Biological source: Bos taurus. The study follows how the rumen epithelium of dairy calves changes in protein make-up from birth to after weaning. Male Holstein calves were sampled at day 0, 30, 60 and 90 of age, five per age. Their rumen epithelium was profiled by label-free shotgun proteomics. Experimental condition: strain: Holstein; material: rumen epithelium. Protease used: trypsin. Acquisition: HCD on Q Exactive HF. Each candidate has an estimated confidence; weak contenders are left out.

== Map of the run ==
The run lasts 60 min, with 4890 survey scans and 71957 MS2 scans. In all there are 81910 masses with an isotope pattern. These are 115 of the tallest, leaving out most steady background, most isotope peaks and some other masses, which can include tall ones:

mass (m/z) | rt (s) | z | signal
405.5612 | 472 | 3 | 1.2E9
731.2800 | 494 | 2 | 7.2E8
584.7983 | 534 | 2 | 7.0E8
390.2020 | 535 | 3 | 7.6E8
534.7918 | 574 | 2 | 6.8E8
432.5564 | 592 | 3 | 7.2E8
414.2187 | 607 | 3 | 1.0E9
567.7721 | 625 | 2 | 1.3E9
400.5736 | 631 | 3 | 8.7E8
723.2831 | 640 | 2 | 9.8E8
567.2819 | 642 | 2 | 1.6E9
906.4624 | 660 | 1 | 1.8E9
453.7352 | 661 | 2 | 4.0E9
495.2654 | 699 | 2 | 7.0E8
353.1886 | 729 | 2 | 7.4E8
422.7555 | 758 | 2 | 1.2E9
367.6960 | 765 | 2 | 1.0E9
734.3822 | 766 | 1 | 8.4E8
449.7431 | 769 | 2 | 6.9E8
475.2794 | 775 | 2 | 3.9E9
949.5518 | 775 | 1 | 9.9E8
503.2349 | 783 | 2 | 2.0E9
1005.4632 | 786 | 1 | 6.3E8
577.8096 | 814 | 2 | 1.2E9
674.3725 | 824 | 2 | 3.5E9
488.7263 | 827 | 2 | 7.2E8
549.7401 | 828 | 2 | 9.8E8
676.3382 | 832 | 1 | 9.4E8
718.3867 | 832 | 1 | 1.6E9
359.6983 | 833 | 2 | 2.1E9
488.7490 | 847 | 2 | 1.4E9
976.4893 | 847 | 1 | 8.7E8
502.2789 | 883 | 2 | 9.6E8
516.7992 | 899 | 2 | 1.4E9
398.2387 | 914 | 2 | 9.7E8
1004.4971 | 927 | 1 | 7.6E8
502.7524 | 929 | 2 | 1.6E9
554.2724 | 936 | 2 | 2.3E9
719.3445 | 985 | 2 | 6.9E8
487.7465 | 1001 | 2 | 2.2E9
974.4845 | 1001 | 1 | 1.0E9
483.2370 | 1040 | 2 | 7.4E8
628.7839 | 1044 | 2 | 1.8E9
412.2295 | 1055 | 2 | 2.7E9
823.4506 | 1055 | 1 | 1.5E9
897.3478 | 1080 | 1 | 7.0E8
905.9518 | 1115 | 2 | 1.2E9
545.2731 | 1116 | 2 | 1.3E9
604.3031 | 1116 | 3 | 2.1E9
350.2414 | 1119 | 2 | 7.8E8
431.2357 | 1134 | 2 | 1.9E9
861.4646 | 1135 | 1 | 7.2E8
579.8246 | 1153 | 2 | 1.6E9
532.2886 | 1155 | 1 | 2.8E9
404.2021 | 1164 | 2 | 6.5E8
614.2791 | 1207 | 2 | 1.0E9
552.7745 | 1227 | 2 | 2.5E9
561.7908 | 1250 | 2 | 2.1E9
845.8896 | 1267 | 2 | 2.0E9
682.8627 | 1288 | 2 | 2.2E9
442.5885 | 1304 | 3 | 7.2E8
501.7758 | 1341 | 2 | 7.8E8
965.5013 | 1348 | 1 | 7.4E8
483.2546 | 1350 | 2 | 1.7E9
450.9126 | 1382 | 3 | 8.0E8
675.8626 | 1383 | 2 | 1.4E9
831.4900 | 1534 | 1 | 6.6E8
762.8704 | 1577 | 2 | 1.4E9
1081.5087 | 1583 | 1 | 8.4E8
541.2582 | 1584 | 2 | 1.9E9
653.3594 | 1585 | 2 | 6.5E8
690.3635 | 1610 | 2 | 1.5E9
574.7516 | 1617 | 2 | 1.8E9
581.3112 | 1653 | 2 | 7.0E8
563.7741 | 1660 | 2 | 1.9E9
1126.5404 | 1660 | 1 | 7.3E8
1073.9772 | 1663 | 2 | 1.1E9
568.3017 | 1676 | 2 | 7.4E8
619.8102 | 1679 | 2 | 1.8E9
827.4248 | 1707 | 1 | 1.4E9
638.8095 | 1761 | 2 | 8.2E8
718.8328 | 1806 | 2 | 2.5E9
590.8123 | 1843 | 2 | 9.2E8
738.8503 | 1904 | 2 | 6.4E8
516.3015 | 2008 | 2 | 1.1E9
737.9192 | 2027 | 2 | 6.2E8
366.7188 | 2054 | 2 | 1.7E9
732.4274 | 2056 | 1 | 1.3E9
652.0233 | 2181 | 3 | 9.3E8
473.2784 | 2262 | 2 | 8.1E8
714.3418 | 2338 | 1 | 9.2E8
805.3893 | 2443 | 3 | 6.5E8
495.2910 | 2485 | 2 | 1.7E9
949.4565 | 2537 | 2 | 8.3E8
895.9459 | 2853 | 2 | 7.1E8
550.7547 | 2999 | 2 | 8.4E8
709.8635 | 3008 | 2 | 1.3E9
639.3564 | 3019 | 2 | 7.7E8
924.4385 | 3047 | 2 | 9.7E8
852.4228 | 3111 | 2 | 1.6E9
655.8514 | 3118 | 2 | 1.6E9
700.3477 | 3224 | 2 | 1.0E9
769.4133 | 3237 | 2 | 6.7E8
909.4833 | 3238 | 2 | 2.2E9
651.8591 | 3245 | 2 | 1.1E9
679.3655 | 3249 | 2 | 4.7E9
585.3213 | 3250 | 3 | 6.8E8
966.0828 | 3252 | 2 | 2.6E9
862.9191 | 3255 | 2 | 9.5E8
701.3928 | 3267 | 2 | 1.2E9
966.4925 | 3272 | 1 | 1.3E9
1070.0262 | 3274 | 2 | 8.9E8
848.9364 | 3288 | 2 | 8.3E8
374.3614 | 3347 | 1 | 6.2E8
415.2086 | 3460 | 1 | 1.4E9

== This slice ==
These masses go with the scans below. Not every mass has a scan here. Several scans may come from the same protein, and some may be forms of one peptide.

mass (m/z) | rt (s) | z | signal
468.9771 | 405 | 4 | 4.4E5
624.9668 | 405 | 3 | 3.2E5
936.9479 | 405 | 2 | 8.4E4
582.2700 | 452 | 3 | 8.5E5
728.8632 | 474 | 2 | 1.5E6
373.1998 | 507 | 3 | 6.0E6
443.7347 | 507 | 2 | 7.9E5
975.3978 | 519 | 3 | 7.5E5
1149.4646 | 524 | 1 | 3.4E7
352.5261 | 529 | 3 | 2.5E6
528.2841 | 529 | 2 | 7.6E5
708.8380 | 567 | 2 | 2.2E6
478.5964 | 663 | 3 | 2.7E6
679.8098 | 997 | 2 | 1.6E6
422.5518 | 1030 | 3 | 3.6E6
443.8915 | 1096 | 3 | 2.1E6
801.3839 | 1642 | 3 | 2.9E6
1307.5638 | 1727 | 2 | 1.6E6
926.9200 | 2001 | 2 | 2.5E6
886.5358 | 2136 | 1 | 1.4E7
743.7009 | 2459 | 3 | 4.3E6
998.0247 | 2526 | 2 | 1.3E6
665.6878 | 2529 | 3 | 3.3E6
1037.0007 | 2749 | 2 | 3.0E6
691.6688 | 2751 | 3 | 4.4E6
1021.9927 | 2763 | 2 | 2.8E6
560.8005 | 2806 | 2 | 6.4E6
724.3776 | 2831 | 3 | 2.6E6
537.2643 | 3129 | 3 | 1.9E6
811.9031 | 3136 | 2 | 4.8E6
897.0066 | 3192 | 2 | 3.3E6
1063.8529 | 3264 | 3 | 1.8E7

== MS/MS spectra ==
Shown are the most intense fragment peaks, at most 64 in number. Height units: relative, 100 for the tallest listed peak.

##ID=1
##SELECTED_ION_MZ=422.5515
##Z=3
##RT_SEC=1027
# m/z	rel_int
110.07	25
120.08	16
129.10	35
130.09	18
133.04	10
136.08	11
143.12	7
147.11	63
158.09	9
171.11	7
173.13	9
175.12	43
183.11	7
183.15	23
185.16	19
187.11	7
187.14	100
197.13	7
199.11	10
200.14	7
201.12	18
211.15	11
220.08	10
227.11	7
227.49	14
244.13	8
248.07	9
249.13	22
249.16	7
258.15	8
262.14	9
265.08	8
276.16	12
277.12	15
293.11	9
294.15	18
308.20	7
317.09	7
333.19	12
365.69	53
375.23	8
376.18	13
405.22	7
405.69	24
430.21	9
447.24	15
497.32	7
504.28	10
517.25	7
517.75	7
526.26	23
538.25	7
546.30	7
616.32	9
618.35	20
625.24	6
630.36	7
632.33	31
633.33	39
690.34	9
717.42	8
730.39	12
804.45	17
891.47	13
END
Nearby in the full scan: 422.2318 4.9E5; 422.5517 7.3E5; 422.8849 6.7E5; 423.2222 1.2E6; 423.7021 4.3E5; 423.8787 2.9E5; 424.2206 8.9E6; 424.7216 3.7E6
Candidates, best first:
- TIC(cam)SSVDKLDK (near certain)
Source protein: Histidine--tRNA ligase, cytoplasmic (HARS1, Q2KI84)
Peak identities: y1-H2O (129.10) | y1-NH3 (130.09) | C(cam) immonium (133.04) | y1 (147.11) | a2 (187.14) | b2-H2O (197.13) | y2-H2O (244.13) | y2 (262.14) | y3 (375.23) | y9-H2O++ (517.25) | y9-NH3++ (517.75) | y9++ (526.26) | y5 (618.35) | precursor++ (633.33) | y6 (717.42) | y7 (804.45) | y8 (891.47)

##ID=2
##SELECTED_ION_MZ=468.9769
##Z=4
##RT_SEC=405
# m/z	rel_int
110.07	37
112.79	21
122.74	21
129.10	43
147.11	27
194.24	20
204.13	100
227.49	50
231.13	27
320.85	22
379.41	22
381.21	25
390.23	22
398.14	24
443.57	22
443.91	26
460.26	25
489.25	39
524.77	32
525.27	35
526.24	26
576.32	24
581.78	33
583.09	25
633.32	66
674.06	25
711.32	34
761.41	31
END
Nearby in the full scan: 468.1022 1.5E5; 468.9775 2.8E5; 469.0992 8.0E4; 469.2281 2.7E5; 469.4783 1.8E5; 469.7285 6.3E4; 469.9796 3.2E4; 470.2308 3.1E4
Candidates, best first:
- KHMENANASEKNESVGK (near certain)
Source protein: LIM domain and actin binding 1 (LIMA1, E1BDU8)
Peak identities: H immonium (110.07) | y1-H2O (129.10) | y1 (147.11) | y2 (204.13) | y7++ (381.21) | y4 (390.23) | y9++ (489.25) | y10++ (524.77) | y10++ isotope (525.27) | b4 (526.24) | y11++ (581.78) | y6 (633.32) | b6 (711.32) | y7 (761.41)

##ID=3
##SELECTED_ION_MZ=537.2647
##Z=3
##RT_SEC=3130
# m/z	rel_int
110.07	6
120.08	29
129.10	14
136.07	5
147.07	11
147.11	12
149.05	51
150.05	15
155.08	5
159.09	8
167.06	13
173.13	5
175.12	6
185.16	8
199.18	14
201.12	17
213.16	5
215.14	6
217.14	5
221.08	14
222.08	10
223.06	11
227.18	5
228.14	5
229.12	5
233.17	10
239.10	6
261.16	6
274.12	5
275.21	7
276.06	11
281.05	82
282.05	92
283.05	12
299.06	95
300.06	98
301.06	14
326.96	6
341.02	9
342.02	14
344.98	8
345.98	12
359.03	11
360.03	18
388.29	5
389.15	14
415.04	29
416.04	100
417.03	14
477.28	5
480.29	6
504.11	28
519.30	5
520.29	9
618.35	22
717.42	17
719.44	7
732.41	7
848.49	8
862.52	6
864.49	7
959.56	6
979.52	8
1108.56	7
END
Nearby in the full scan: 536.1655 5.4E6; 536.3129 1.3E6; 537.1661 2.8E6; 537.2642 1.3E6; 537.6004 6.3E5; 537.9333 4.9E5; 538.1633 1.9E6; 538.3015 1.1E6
Candidates, best first:
- LC(cam)DLEDFVDDLKK (very likely)
Source protein: KIAA1217 (KIAA1217, A0A3Q1N716)
Peak identities: F immonium (120.08) | y1-H2O (129.10) | y1 (147.11) | b2 (274.12) | y2 (275.21) | y3 (388.29) | b3 (389.15) | y5 (618.35) | y6 (717.42) | y7 (864.49) | y8 (979.52) | y9 (1108.56)

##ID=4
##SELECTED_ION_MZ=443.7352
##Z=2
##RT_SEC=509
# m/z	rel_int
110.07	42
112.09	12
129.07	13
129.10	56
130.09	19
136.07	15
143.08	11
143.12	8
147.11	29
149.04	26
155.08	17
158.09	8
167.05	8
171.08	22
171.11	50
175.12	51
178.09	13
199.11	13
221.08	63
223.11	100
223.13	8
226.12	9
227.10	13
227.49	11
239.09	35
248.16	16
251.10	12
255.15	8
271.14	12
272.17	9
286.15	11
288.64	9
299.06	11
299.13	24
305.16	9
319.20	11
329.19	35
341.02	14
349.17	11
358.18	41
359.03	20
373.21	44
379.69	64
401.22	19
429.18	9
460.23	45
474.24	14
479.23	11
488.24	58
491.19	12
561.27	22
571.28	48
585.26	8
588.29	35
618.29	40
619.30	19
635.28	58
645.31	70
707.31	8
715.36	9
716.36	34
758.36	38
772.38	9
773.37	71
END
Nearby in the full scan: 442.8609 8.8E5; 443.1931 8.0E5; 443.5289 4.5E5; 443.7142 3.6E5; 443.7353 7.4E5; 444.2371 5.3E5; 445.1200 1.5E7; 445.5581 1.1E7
Candidates, best first:
- LGAGGASPEK (near certain)
Source protein: E3 ubiquitin-protein ligase CHIP (STUB1, E1B7G3)
Peak identities: y1-H2O (129.10) | y1-NH3 (130.09) | a2 (143.12) | y1 (147.11) | b2 (171.11) | y3 (373.21) | y4 (460.23) | y6-NH3 (571.28) | y6 (588.29) | y7 (645.31) | y8 (716.36) | y9 (773.37)

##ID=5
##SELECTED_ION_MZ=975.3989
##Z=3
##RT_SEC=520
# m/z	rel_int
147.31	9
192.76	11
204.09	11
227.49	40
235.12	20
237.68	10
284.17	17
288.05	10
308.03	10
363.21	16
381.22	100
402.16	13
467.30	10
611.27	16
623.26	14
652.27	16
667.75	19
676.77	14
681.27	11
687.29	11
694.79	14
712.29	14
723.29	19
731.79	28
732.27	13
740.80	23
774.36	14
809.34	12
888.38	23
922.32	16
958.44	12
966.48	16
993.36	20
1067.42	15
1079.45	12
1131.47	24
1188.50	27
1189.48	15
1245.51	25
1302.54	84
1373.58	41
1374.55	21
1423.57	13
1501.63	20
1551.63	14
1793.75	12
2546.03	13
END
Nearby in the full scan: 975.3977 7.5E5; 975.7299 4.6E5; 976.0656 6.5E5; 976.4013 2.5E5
Candidates, best first:
- TDNAGDQHGGGGGGGGGAGAAGGGGGENYDDPHK (very likely)
Source protein: Heterogeneous nuclear ribonucleoprotein L (HNRNPL, A0AAA9T365)
Peak identities: internal PH (235.12) | y2 (284.17) | y3 (381.22) | b4 (402.16) | y5 (611.27) | y12++ (623.26) | b17-H2O++ (667.75) | b17++ (676.77) | y14++ (687.29) | b18++ (712.29) | b19-H2O++ (731.79) | b19-NH3++ (732.27) | b19++ (740.80) | y7 (888.38) | b11-NH3 (993.36) | b12 (1067.42) | y10 (1131.47) | y11 (1188.50) | y12 (1245.51) | y13 (1302.54) | y14 (1373.58) | b18 (1423.57) | y16 (1501.63) | b20 (1551.63) | b24 (1793.75)

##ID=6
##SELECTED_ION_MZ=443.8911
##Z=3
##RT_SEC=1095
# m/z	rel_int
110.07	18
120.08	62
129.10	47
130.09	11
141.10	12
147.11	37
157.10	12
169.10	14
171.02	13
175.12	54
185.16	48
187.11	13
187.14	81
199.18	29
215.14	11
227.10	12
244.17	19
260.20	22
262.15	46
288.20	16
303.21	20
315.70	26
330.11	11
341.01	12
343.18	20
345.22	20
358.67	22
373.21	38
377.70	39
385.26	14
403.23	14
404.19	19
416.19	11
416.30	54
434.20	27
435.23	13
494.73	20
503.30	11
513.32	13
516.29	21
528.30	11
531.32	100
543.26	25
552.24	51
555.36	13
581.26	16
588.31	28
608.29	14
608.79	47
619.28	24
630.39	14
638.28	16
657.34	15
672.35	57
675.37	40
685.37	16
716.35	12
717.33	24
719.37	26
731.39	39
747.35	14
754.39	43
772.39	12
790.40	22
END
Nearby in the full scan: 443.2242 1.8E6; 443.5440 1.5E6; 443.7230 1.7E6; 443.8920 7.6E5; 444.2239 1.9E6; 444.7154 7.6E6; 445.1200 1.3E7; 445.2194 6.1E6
Candidates, best first:
- LLDRDPC(cam)DAVR (very likely)
Source protein: Hsp70-binding protein 1 (HSPBP1, Q2KJ77)
Peak identities: y1 (175.12) | a2 (199.18) | y3 (345.22) | y8++ (494.73) | y9++ (552.24) | y10++ (608.79) | y6 (717.33)

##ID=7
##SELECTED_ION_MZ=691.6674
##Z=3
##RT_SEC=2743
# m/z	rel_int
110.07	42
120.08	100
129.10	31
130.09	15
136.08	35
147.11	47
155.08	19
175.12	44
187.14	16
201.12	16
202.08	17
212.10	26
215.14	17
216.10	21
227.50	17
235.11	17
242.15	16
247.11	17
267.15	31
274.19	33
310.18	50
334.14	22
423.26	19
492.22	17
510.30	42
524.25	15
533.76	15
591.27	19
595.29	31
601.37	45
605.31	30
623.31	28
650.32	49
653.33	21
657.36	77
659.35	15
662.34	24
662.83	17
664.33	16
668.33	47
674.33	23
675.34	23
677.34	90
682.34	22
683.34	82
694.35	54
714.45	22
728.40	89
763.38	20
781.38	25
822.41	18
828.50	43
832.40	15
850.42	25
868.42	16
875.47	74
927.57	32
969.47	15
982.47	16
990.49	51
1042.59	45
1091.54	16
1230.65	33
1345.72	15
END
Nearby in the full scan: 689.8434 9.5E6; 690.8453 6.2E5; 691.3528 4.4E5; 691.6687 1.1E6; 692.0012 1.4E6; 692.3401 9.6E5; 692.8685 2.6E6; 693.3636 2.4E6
Candidates, best first:
- VDGHTLASSNTDFAFSLYK (near certain)
Source protein: Serpin A3-1 (SERPINA3-1, Q9TTE1) (or a close relative)
Peak identities: H immonium (110.07) | F immonium (120.08) | y1-H2O (129.10) | y1-NH3 (130.09) | Y immonium (136.08) | y1 (147.11) | internal TL-CO (187.14) | internal SL (201.12) | internal SN (202.08) | internal TL (215.14) | internal FS (235.11) | y2 (310.18) | internal DFA (334.14) | y3 (423.26) | b5-H2O (492.22) | b6-H2O (605.31) | b6 (623.31) | y5 (657.36) | b7 (694.35) | y6 (728.40) | b8-H2O (763.38) | b8 (781.38) | y7 (875.47) | y8 (990.49) | y9 (1091.54)

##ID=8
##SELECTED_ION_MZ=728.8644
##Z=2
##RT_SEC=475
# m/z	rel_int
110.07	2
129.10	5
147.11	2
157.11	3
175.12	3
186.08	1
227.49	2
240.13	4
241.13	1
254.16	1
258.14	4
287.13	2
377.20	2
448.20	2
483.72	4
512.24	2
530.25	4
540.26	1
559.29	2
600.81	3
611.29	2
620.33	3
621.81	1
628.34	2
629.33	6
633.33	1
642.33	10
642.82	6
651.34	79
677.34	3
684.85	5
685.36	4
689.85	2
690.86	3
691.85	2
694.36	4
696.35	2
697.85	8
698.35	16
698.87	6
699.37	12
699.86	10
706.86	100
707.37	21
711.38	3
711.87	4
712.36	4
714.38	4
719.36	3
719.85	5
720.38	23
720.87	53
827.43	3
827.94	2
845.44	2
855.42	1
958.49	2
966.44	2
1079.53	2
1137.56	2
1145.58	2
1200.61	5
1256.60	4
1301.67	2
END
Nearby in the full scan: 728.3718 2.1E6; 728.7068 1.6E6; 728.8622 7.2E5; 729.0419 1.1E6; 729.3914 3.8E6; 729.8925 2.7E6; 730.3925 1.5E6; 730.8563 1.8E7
Candidates, best first:
- GRHEAESQALTEK as its M+1 isotope (toss-up)
Source protein: BICD cargo adaptor 2 (BICD2, G3N3P0), if the peptide is right
Peak identities: H immonium (110.07) | y2-H2O (258.14) | y3 (377.20) | b8++ (448.20) | b9++ (483.72) | b10++ (540.26) | y11++ (621.81) | y12-H2O++ (690.86) | y12++ (699.86) | precursor-H2O++ (719.36) | precursor-NH3++ (719.85) | y9-H2O (958.49) | b9 (966.44) | b10 (1079.53)

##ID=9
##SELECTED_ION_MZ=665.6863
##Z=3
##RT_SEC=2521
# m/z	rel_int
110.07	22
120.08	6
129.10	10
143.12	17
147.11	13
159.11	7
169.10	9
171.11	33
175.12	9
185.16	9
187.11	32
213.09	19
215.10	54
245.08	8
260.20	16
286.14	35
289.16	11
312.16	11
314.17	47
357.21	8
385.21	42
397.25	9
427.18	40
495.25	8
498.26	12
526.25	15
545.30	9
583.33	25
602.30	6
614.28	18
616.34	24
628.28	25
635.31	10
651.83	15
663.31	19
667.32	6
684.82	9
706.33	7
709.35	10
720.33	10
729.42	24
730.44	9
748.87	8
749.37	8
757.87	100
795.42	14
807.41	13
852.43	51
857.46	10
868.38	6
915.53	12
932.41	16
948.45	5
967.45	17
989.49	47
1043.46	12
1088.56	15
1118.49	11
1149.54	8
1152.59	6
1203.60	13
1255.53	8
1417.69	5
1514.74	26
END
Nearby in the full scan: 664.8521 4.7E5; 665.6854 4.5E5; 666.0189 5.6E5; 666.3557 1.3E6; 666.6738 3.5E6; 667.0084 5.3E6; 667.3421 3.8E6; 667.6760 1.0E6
Candidates, best first:
- GTLSDEHAGVISVLAQQAAK (very likely)
Source protein: Ragulator complex protein LAMTOR5 (LAMTOR5, Q3SZ68)
Peak identities: H immonium (110.07) | y1-H2O (129.10) | y1 (147.11) | y5 (545.30) | y6 (616.34) | y7 (729.42) | b9 (868.38) | y9 (915.53) | b10 (967.45)
Probable second peptide in the scan: VDVAVPDVDVHGPDWHLK [z=3] - b2 (215.10) | y2 (260.20) | b3 (314.17) | b4 (385.21) | y3 (397.25) | y4 (583.33) | y6 (795.42) | y7 (852.43) | y8 (989.49) | y9 (1088.56) | b12 (1203.60) | y12 (1417.69) | y13 (1514.74)

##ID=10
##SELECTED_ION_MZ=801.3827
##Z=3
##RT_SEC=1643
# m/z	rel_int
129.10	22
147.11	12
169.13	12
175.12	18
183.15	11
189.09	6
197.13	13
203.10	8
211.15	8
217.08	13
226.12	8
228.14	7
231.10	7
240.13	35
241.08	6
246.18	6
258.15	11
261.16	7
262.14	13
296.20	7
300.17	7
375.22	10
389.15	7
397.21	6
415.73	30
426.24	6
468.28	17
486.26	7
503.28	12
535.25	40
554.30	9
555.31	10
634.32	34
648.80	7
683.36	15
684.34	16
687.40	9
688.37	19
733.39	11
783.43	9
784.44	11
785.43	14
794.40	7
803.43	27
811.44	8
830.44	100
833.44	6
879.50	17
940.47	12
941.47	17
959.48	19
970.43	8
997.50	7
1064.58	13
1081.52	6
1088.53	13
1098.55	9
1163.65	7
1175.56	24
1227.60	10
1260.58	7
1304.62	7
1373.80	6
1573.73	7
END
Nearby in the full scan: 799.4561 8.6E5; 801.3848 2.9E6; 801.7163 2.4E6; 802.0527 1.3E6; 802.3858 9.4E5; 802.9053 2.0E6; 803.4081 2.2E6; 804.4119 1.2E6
Candidates, best first:
- KEPLSQQEGTESEEPVVC(cam)LDK (near certain)
Source protein: KIAA1217 (KIAA1217, A0A3Q1N716)
Peak identities: y1-H2O (129.10) | y1 (147.11) | internal PV-CO (169.13) | internal PL-CO (183.15) | internal ES-CO (189.09) | internal PV (197.13) | internal PL (211.15) | internal ES (217.08) | b2-H2O (240.13) | b2 (258.15) | y2 (262.14) | internal PVV (296.20) | y3 (375.22) | internal C(cam)LD (389.15) | b7-H2O++ (397.21) | y7++ (415.73) | b4 (468.28) | y4 (535.25) | internal PLSQQ (554.30) | b5 (555.31) | y5 (634.32) | b12-H2O++ (648.80) | internal PVVC(cam)LD (684.34) | y6 (733.39) | a7 (783.43) | b7-NH3 (794.40) | b7 (811.44) | y7 (830.44) | b8 (940.47) | y8-H2O (941.47) | y8 (959.48) | b9 (997.50) | b10-NH3 (1081.52) | y9 (1088.53) | b10 (1098.55) | y10 (1175.56) | b11 (1227.60) | y11 (1304.62) | y14-H2O (1573.73)

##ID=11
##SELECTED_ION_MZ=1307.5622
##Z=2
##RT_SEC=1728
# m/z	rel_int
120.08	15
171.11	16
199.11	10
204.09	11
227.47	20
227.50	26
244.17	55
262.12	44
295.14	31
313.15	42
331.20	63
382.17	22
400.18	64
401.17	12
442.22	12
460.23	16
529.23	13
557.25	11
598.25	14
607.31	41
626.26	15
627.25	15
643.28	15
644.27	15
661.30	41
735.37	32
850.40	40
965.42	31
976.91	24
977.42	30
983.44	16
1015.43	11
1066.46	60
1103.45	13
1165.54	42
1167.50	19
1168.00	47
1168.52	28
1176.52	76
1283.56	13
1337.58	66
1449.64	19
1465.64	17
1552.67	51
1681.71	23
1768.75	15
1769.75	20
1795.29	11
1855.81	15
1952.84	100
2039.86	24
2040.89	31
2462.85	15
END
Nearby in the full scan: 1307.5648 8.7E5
Candidates, best first:
- FNPTNSPSSESQGDVTDDQFESPK as its M+1 isotope (near certain)
Source protein: KIAA1217 (KIAA1217, A0A3Q1N716)
Peak identities: F immonium (120.08) | y2 (244.17) | b2 (262.12) | internal NPT-H2O (295.14) | internal NPT (313.15) | y3 (331.20) | internal PTNS (400.18) | b4-H2O (442.22) | y4 (460.23) | y5 (607.31) | b6-H2O (643.28) | b6-NH3 (644.27) | b6 (661.30) | y6 (735.37) | y7 (850.40) | y8 (965.42) | y18++ (976.91) | y9 (1066.46) | y10 (1165.54) | y22-H2O++ (1167.50) | y22-NH3++ (1168.00) | y22++ (1176.52) | y12 (1337.58) | y13 (1465.64) | y14 (1552.67) | y15 (1681.71) | y16 (1768.75) | y16 isotope (1769.75) | y17 (1855.81) | y18 (1952.84) | y19 (2039.86)

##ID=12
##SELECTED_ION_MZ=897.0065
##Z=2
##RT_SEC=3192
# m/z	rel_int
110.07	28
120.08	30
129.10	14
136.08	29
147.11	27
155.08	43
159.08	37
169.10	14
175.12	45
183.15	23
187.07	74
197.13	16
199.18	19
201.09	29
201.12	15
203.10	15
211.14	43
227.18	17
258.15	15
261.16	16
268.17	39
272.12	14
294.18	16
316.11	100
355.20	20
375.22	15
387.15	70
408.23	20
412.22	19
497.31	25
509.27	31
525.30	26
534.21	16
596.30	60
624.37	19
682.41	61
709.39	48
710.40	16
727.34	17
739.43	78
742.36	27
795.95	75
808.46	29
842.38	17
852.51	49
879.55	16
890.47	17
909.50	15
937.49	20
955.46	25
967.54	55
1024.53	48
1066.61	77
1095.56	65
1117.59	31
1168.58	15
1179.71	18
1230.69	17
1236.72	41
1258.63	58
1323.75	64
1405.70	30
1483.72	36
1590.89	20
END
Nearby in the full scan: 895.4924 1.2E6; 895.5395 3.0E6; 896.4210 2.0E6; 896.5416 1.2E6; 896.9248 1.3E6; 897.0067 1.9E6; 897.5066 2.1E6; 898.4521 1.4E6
Candidates, best first:
- TTPGLSGIVDLGPPLVEK (near certain)
Source protein: KIAA1217 (KIAA1217, A0A3Q1N716)
Peak identities: y1-H2O (129.10) | y1 (147.11) | b2 (203.10) | y2-H2O (258.15) | internal PGL (268.17) | internal PGLS (355.20) | y3 (375.22) | internal PGLSG (412.22) | y10-NH3++ (525.30) | b7-H2O (596.30) | y6 (682.41) | b8-H2O (709.39) | y14-NH3++ (710.40) | y7 (739.43) | y16++ (795.95) | b9-H2O (808.46) | y8 (852.51) | y9 (967.54) | y10 (1066.61) | y11 (1179.71) | y12 (1236.72) | y13 (1323.75) | y16 (1590.89)
Probable second peptide in the scan: DAEAFYASEVLSTNFK [z=2] - b2 (187.07) | y2 (294.18) | b3 (316.11) | b4 (387.15) | y3 (408.23) | y4 (509.27) | y9 (1024.53) | y10 (1095.56) | y11 (1258.63) | y12 (1405.70)

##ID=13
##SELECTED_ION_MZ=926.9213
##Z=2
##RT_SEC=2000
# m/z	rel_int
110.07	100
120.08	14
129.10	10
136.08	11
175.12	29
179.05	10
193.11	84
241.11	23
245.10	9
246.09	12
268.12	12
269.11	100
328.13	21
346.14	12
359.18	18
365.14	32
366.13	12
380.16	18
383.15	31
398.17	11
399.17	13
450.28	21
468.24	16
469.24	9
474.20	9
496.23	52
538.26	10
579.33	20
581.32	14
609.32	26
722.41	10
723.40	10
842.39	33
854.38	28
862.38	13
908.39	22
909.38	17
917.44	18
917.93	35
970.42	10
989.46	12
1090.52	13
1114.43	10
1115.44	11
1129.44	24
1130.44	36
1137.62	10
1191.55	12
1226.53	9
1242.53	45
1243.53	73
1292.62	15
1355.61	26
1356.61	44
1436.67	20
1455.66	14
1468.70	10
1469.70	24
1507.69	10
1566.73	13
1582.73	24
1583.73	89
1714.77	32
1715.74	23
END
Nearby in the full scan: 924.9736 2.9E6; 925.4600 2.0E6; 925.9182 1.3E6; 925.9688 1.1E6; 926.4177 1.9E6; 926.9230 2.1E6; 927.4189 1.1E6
Candidates, best first:
- (ac)-AMTAGSTTTFPMSNHTR (near certain)
Source protein: non-specific serine/threonine protein kinase (STK38L, A7MB32)
Peak identities: H immonium (110.07) | F immonium (120.08) | y1 (175.12) | b2 (245.10) | b3-H2O (328.13) | b3 (346.14) | b4-H2O (399.17) | b5 (474.20) | y7 (842.39) | y8 (989.46) | y9 (1090.52) | y10 (1191.55) | y11 (1292.62) | y13 (1436.67) | y14 (1507.69)

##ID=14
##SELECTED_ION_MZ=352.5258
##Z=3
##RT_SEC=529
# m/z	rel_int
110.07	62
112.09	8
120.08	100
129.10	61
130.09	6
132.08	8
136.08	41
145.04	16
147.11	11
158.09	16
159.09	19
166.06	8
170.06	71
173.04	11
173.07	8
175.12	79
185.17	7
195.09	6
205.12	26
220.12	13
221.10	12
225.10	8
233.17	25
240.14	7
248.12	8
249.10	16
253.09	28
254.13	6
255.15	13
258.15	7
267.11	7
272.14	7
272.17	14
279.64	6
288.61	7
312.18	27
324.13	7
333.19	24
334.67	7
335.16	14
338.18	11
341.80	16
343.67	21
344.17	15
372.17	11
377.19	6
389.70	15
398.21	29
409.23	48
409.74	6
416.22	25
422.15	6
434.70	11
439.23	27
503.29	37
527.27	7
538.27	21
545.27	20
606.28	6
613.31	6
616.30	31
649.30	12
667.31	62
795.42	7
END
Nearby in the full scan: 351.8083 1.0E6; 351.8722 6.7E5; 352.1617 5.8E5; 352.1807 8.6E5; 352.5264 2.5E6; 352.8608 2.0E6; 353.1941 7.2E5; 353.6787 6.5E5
Candidates, best first:
- FLKEEPHR (near certain)
Source protein: KIAA1217 (KIAA1217, A0A3Q1N716)
Peak identities: H immonium (110.07) | R-NH3 immonium (112.09) | F immonium (120.08) | y1-NH3 (158.09) | y1 (175.12) | y3++ (205.12) | a2 (233.17) | internal KE (258.15) | y2 (312.18) | y6-NH3++ (389.70) | y6++ (398.21) | y3 (409.23) | y4 (538.27) | y5-H2O (649.30) | y5 (667.31) | y6 (795.42)

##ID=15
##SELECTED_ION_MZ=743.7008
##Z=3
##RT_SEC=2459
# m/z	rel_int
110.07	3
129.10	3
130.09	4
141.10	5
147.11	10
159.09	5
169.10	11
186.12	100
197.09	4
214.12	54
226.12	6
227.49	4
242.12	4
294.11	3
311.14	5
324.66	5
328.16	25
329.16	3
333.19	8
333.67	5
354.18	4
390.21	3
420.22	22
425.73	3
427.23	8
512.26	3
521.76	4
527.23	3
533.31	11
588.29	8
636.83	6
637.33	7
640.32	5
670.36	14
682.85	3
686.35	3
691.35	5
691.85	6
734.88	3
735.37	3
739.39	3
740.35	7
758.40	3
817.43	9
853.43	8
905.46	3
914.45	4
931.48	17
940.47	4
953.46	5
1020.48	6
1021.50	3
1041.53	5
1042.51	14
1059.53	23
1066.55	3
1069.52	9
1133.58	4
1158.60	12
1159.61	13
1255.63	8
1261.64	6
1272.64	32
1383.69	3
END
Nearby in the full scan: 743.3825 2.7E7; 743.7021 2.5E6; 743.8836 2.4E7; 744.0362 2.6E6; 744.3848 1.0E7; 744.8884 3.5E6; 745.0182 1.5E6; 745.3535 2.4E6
Candidates, best first:
- RVDGHTLASSNTDFAFSLYK (toss-up)
Source protein: Serpin A3-1 (SERPINA3-1, Q9TTE1) (or a close relative), if the peptide is right
Peak identities: H immonium (110.07) | y1-H2O (129.10) | y1-NH3 (130.09) | y1 (147.11) | b6-H2O++ (324.66) | b6++ (333.67) | b3-NH3 (354.18) | b7++ (390.21) | b8++ (425.73)
Probable second peptide in the scan: NVNVQNFHISWK [z=2] - b2 (214.12) | b3 (328.16) | y2 (333.19) | y3 (420.22) | b4 (427.23) | y4 (533.31) | y5 (670.36) | y6 (817.43) | y7 (931.48) | b8 (953.46) | y8 (1059.53) | y9 (1158.60) | y10 (1272.64)

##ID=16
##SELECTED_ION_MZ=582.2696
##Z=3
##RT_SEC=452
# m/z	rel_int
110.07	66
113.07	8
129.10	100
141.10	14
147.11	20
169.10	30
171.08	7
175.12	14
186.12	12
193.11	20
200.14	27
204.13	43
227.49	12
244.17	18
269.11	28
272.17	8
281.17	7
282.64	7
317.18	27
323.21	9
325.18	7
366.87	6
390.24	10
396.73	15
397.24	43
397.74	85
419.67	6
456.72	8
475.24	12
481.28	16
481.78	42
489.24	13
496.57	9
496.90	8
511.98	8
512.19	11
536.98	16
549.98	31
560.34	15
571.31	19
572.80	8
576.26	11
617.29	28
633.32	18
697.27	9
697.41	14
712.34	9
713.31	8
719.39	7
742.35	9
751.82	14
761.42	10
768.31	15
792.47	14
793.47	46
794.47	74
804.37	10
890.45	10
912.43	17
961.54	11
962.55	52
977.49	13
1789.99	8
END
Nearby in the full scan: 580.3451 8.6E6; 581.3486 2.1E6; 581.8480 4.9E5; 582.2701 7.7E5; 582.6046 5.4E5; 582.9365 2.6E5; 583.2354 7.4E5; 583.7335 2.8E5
Relative to scan 2, the neutral mass is about 128.09 Da lighter. The peaks in common include scan 2's y1, y2, y4, y6, y7 and y9++.
Candidates, best first:
- HMENANASEKNESVGK (near certain)
Source protein: LIM domain and actin binding 1 (LIMA1, E1BDU8)
Peak identities: H immonium (110.07) | y1-H2O (129.10) | y1 (147.11) | y2-H2O (186.12) | y2 (204.13) | b2 (269.11) | y4 (390.24) | y9++ (489.24) | b4 (512.19) | precursor-H2O+++ (576.26) | y6 (633.32) | b6 (697.27) | y7 (761.42) | b7 (768.31) | y15++ (804.37) | y8 (890.45) | y9 (977.49)

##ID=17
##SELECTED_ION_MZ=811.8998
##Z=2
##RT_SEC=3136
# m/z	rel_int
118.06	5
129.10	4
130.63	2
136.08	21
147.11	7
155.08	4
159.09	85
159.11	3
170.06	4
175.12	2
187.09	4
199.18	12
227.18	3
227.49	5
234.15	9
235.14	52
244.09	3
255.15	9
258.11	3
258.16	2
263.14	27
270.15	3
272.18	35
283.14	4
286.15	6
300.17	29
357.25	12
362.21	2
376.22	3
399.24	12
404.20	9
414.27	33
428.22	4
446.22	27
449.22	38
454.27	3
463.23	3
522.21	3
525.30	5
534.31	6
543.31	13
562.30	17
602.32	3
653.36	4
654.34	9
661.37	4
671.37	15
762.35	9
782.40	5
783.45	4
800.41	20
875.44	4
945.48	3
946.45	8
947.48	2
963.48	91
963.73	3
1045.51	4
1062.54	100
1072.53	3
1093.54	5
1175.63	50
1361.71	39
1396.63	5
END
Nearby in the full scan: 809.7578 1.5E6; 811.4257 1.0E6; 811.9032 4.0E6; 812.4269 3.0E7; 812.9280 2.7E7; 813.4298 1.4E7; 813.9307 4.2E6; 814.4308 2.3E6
Candidates, best first:
- ILDGMFAIC(cam)GVPDSK (very likely)
Source protein: Histidine--tRNA ligase, cytoplasmic (HARS1, Q2KI84)
Peak identities: y1-H2O (129.10) | y1 (147.11) | a2 (199.18) | b2 (227.18) | y2 (234.15) | y4-H2O (428.22) | y4 (446.22) | y6 (602.32) | y7 (762.35) | y8 (875.44) | y9 (946.45) | y10 (1093.54) | y13 (1396.63)
Probable second peptide in the scan: YVWLVYEQEGPLK [z=2] - b2 (263.14) | y3 (357.25) | y4 (414.27) | b3 (449.22) | y5 (543.31) | b4 (562.30) | y7 (800.41) | y9 (1062.54) | y10 (1175.63)

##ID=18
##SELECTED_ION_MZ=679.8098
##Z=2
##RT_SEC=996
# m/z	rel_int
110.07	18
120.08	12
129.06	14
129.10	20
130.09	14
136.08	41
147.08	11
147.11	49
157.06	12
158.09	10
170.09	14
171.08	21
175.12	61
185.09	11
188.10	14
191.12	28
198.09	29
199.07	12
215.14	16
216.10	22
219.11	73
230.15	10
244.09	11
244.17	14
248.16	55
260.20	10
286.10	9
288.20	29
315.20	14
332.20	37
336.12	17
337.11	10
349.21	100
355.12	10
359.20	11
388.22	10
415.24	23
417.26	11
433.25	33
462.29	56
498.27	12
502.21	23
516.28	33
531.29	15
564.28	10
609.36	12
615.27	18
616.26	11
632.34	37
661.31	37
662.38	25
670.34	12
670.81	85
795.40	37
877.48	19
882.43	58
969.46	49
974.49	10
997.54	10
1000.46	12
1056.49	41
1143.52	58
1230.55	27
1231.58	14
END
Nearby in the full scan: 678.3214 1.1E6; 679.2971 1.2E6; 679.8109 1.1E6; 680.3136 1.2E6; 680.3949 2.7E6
Candidates, best first:
- QSSSSSYTNELR (near certain)
Source protein: LIM domain and actin binding 1 (LIMA1, E1BDU8)
Peak identities: Y immonium (136.08) | y1-NH3 (158.09) | y1 (175.12) | a2 (188.10) | b2-H2O (198.09) | b2-NH3 (199.07) | b2 (216.10) | b3-NH3 (286.10) | y2 (288.20) | y4 (531.29) | y5 (632.34) | precursor-H2O++ (670.81) | y6 (795.40) | y7 (882.43) | y8 (969.46) | y9 (1056.49) | y10 (1143.52) | y11 (1230.55)

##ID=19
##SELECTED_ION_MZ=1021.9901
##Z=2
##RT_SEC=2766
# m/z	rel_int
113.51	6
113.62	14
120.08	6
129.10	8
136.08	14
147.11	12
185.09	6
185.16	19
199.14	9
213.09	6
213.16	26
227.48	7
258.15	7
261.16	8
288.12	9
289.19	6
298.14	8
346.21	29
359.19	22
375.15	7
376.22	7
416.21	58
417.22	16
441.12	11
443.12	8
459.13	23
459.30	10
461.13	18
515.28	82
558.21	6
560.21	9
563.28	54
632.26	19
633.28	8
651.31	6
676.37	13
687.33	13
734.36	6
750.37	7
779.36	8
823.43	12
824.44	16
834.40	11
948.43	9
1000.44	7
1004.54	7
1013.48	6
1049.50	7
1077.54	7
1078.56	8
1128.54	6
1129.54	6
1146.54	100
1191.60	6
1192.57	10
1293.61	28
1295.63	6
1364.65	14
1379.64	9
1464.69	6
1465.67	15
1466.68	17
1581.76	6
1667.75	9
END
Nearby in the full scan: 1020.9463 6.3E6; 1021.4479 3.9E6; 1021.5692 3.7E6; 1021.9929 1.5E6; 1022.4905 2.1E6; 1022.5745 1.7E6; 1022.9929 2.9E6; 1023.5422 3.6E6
Candidates, best first:
- VLYSSEAFPTNFGDPEAAK (near certain)
Source protein: a variant or close relative of Serpin A3-1 (SERPINA3-1, Q9TTE1)
Peak identities: F immonium (120.08) | y1-H2O (129.10) | Y immonium (136.08) | y1 (147.11) | a2 (185.16) | b2 (213.16) | internal SEA (288.12) | y3 (289.19) | internal PEA (298.14) | internal SSEA (375.15) | b3 (376.22) | y5 (515.28) | y7 (687.33) | b7 (750.37) | y8 (834.40) | y9 (948.43) | precursor-NH3++ (1013.48) | y10 (1049.50) | y11-H2O (1128.54) | y11-H2O isotope (1129.54) | y11 (1146.54) | y12 (1293.61) | y13 (1364.65) | y16 (1667.75)

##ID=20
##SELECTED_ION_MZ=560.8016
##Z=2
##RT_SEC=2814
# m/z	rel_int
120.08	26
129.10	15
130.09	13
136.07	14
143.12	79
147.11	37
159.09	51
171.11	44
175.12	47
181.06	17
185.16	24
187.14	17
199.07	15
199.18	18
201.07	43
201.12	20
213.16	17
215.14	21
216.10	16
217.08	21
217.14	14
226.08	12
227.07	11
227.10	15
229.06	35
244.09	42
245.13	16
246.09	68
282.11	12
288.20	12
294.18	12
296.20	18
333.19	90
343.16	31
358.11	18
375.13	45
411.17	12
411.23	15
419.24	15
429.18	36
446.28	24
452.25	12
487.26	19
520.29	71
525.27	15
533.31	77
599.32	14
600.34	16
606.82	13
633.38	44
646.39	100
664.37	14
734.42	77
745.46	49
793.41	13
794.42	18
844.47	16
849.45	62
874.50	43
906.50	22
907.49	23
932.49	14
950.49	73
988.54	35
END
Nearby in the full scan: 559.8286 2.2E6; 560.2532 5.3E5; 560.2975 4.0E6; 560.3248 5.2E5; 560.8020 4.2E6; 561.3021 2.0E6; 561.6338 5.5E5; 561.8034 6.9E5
Candidates, best first:
- GLTDTLTMLR (near certain)
Source protein: KIAA1217 (KIAA1217, A0A3Q1N716)
Peak identities: a2 (143.12) | b2 (171.11) | y1 (175.12) | y2 (288.20) | y3 (419.24) | y4 (520.29) | y5 (633.38) | y6 (734.42) | y7 (849.45) | y8-H2O (932.49) | y8 (950.49)
Probable second peptide in the scan: MNEVISLWK [z=2] - y1 (147.11) | b2 (246.09) | y2 (333.19) | b3 (375.13) | y3 (446.28) | y4 (533.31) | y5 (646.39) | y6 (745.46) | y7 (874.50) | y8 (988.54)

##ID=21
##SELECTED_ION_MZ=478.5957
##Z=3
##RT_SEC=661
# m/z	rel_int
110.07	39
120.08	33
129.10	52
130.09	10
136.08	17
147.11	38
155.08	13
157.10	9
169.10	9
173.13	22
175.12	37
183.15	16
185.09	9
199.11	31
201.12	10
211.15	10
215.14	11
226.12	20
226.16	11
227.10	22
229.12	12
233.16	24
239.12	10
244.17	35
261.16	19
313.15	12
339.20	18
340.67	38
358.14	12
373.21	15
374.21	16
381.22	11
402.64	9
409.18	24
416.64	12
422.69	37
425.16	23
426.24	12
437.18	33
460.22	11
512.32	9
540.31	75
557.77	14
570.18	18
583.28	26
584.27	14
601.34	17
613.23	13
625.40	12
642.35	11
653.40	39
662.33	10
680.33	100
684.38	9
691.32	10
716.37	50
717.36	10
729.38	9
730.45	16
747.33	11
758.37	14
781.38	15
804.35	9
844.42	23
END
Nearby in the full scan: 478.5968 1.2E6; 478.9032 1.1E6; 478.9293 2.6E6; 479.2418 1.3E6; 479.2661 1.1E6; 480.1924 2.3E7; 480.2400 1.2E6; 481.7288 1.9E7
Candidates, best first:
- KVSPGALTPSDHPK (near certain)
Source protein: KIAA1217 (KIAA1217, A0A3Q1N716)
Peak identities: H immonium (110.07) | y1-H2O (129.10) | y1-NH3 (130.09) | y1 (147.11) | b2-NH3 (211.15) | internal PGA (226.12) | y2 (244.17) | internal SPGA (313.15) | internal PGAL (339.20) | y6++ (340.67) | y3 (381.22) | internal PSDH (437.18) | a6 (512.32) | b6 (540.31) | y5 (583.28) | a7 (625.40) | b7 (653.40) | y6-H2O (662.33) | y6 (680.33) | y7 (781.38)

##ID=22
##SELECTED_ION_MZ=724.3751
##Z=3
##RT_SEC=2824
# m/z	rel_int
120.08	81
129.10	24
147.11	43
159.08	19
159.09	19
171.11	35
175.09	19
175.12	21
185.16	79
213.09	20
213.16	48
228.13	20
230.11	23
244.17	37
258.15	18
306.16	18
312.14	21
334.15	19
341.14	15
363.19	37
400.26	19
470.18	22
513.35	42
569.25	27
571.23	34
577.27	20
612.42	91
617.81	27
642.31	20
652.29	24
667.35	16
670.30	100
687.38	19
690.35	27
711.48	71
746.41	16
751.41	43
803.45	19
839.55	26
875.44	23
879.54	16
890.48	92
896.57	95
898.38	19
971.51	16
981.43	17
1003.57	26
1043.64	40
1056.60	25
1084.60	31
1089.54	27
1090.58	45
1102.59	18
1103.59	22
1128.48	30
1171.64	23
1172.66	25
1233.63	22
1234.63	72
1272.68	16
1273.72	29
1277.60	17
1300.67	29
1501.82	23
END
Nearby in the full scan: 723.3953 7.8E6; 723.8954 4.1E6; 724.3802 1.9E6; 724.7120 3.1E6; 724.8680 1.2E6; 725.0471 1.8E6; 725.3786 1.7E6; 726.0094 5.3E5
Candidates, best first:
- TPDQEVPMTEFGQVVLRPK (near certain)
Source protein: KIAA1217 (KIAA1217, A0A3Q1N716)
Peak identities: F immonium (120.08) | y1-H2O (129.10) | y1 (147.11) | a2 (171.11) | internal VL-CO (185.16) | internal PD (213.09) | internal VL (213.16) | internal QV (228.13) | y2 (244.17) | internal PDQ (341.14) | y3 (400.26) | y4 (513.35) | internal PDQEV (569.25) | b5 (571.23) | y5 (612.42) | a6 (642.31) | b6-H2O (652.29) | b6 (670.30) | y6 (711.48) | y13++ (751.41) | y7 (839.55) | y8-NH3 (879.54) | y8 (896.57) | b9-H2O (981.43) | y9 (1043.64) | b10 (1128.48) | y10 (1172.66) | y11 (1273.72) | y13 (1501.82)

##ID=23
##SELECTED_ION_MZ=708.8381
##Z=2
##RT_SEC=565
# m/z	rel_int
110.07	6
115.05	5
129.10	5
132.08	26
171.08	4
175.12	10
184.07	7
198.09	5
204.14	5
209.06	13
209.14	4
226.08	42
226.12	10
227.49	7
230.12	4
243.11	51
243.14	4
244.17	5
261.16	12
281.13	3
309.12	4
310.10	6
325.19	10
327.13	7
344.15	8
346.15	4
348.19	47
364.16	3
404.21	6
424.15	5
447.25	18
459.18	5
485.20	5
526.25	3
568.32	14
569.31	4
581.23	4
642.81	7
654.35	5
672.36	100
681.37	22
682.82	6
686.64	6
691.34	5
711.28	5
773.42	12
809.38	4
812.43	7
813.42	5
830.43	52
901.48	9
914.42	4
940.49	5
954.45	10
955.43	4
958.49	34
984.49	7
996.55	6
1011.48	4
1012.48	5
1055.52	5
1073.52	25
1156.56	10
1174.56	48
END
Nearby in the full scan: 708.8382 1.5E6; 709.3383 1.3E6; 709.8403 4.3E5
Candidates, best first:
- NQTDGAGTPQVSGGK (near certain)
Source protein: KIAA1217 (KIAA1217, A0A3Q1N716)
Peak identities: internal GG (115.05) | y1-H2O (129.10) | y2 (204.14) | b2-NH3 (226.08) | internal PQ (226.12) | b2 (243.11) | y3 (261.16) | internal PQV (325.19) | b3-NH3 (327.13) | b3 (344.15) | y4 (348.19) | y5 (447.25) | b4 (459.18) | y14-H2O++ (642.81) | y7-H2O (654.35) | y7 (672.36) | y8 (773.42) | y9-H2O (812.43) | y9-NH3 (813.42) | y9 (830.43) | y10 (901.48) | y11-H2O (940.49) | y11 (958.49) | y12-H2O (1055.52) | y12 (1073.52) | y13-H2O (1156.56) | y13 (1174.56)

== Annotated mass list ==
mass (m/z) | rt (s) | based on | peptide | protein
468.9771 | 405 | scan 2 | KHMENANASEKNESVGK | LIMA1
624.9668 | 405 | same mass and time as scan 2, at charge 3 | KHMENANASEKNESVGK | LIMA1
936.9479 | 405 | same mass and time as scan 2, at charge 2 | KHMENANASEKNESVGK | LIMA1
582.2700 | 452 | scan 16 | HMENANASEKNESVGK | LIMA1
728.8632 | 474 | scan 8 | GRHEAESQALTEK as its M+1 isotope (only a guess) | BICD2, if the peptide is right
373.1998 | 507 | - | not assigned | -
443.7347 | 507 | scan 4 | LGAGGASPEK | STUB1
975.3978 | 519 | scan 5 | TDNAGDQHGGGGGGGGGAGAAGGGGGENYDDPHK | HNRNPL
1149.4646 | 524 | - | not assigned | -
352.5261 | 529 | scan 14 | FLKEEPHR | KIAA1217 (A0A3Q1N716)
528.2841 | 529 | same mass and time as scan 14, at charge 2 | FLKEEPHR | KIAA1217 (A0A3Q1N716)
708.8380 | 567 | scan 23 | NQTDGAGTPQVSGGK | KIAA1217 (A0A3Q1N716)
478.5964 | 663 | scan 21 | KVSPGALTPSDHPK | KIAA1217 (A0A3Q1N716)
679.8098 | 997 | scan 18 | QSSSSSYTNELR | LIMA1
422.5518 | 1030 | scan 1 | TIC(cam)SSVDKLDK | HARS1
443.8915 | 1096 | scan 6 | LLDRDPC(cam)DAVR | HSPBP1
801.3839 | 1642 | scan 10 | KEPLSQQEGTESEEPVVC(cam)LDK | KIAA1217 (A0A3Q1N716)
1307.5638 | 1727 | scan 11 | FNPTNSPSSESQGDVTDDQFESPK as its M+1 isotope | KIAA1217 (A0A3Q1N716)
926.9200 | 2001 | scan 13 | (ac)-AMTAGSTTTFPMSNHTR | STK38L
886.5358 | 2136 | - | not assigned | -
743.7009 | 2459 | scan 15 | RVDGHTLASSNTDFAFSLYK (uncertain) | SERPINA3-1 (or a close relative), if the peptide is right
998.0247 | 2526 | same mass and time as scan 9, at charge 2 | GTLSDEHAGVISVLAQQAAK | LAMTOR5
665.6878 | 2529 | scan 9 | GTLSDEHAGVISVLAQQAAK | LAMTOR5
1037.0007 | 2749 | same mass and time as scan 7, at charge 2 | VDGHTLASSNTDFAFSLYK | SERPINA3-1 (or a close relative)
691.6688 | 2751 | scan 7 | VDGHTLASSNTDFAFSLYK | SERPINA3-1 (or a close relative)
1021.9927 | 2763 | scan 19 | VLYSSEAFPTNFGDPEAAK | a variant or close relative of SERPINA3-1
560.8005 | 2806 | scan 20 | GLTDTLTMLR | KIAA1217 (A0A3Q1N716)
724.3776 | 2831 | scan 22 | TPDQEVPMTEFGQVVLRPK | KIAA1217 (A0A3Q1N716)
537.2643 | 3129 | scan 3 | LC(cam)DLEDFVDDLKK | KIAA1217 (A0A3Q1N716)
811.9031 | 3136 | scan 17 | ILDGMFAIC(cam)GVPDSK | HARS1
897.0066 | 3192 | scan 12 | TTPGLSGIVDLGPPLVEK | KIAA1217 (A0A3Q1N716)
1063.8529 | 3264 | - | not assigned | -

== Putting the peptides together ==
- Scans 1 and 17: 2 peptides of Histidine--tRNA ligase, cytoplasmic (HARS1, Q2KI84). These scans cover residues 216-230 and 233-243 of its 509 residues.
- Scans 2, 16 and 18: 3 peptides of LIM domain and actin binding 1 (LIMA1, E1BDU8). These scans cover residues 281-292 and 635-651 of its 761 residues.
- Scans 3, 10, 11, 12, 14, 20, 21, 22 and 23: 9 peptides of KIAA1217 (KIAA1217, A0A3Q1N716). These scans cover residues 526-543, 606-620, 725-737, 792-799, 809-818, 1198-1211, 1332-1350, 1417-1437 and 1542-1565 of its 1937 residues.
- Scans 7 and 19: 2 peptides of Serpin A3-1 (SERPINA3-1, Q9TTE1) or of its close relatives. Scan 15 may belong here too.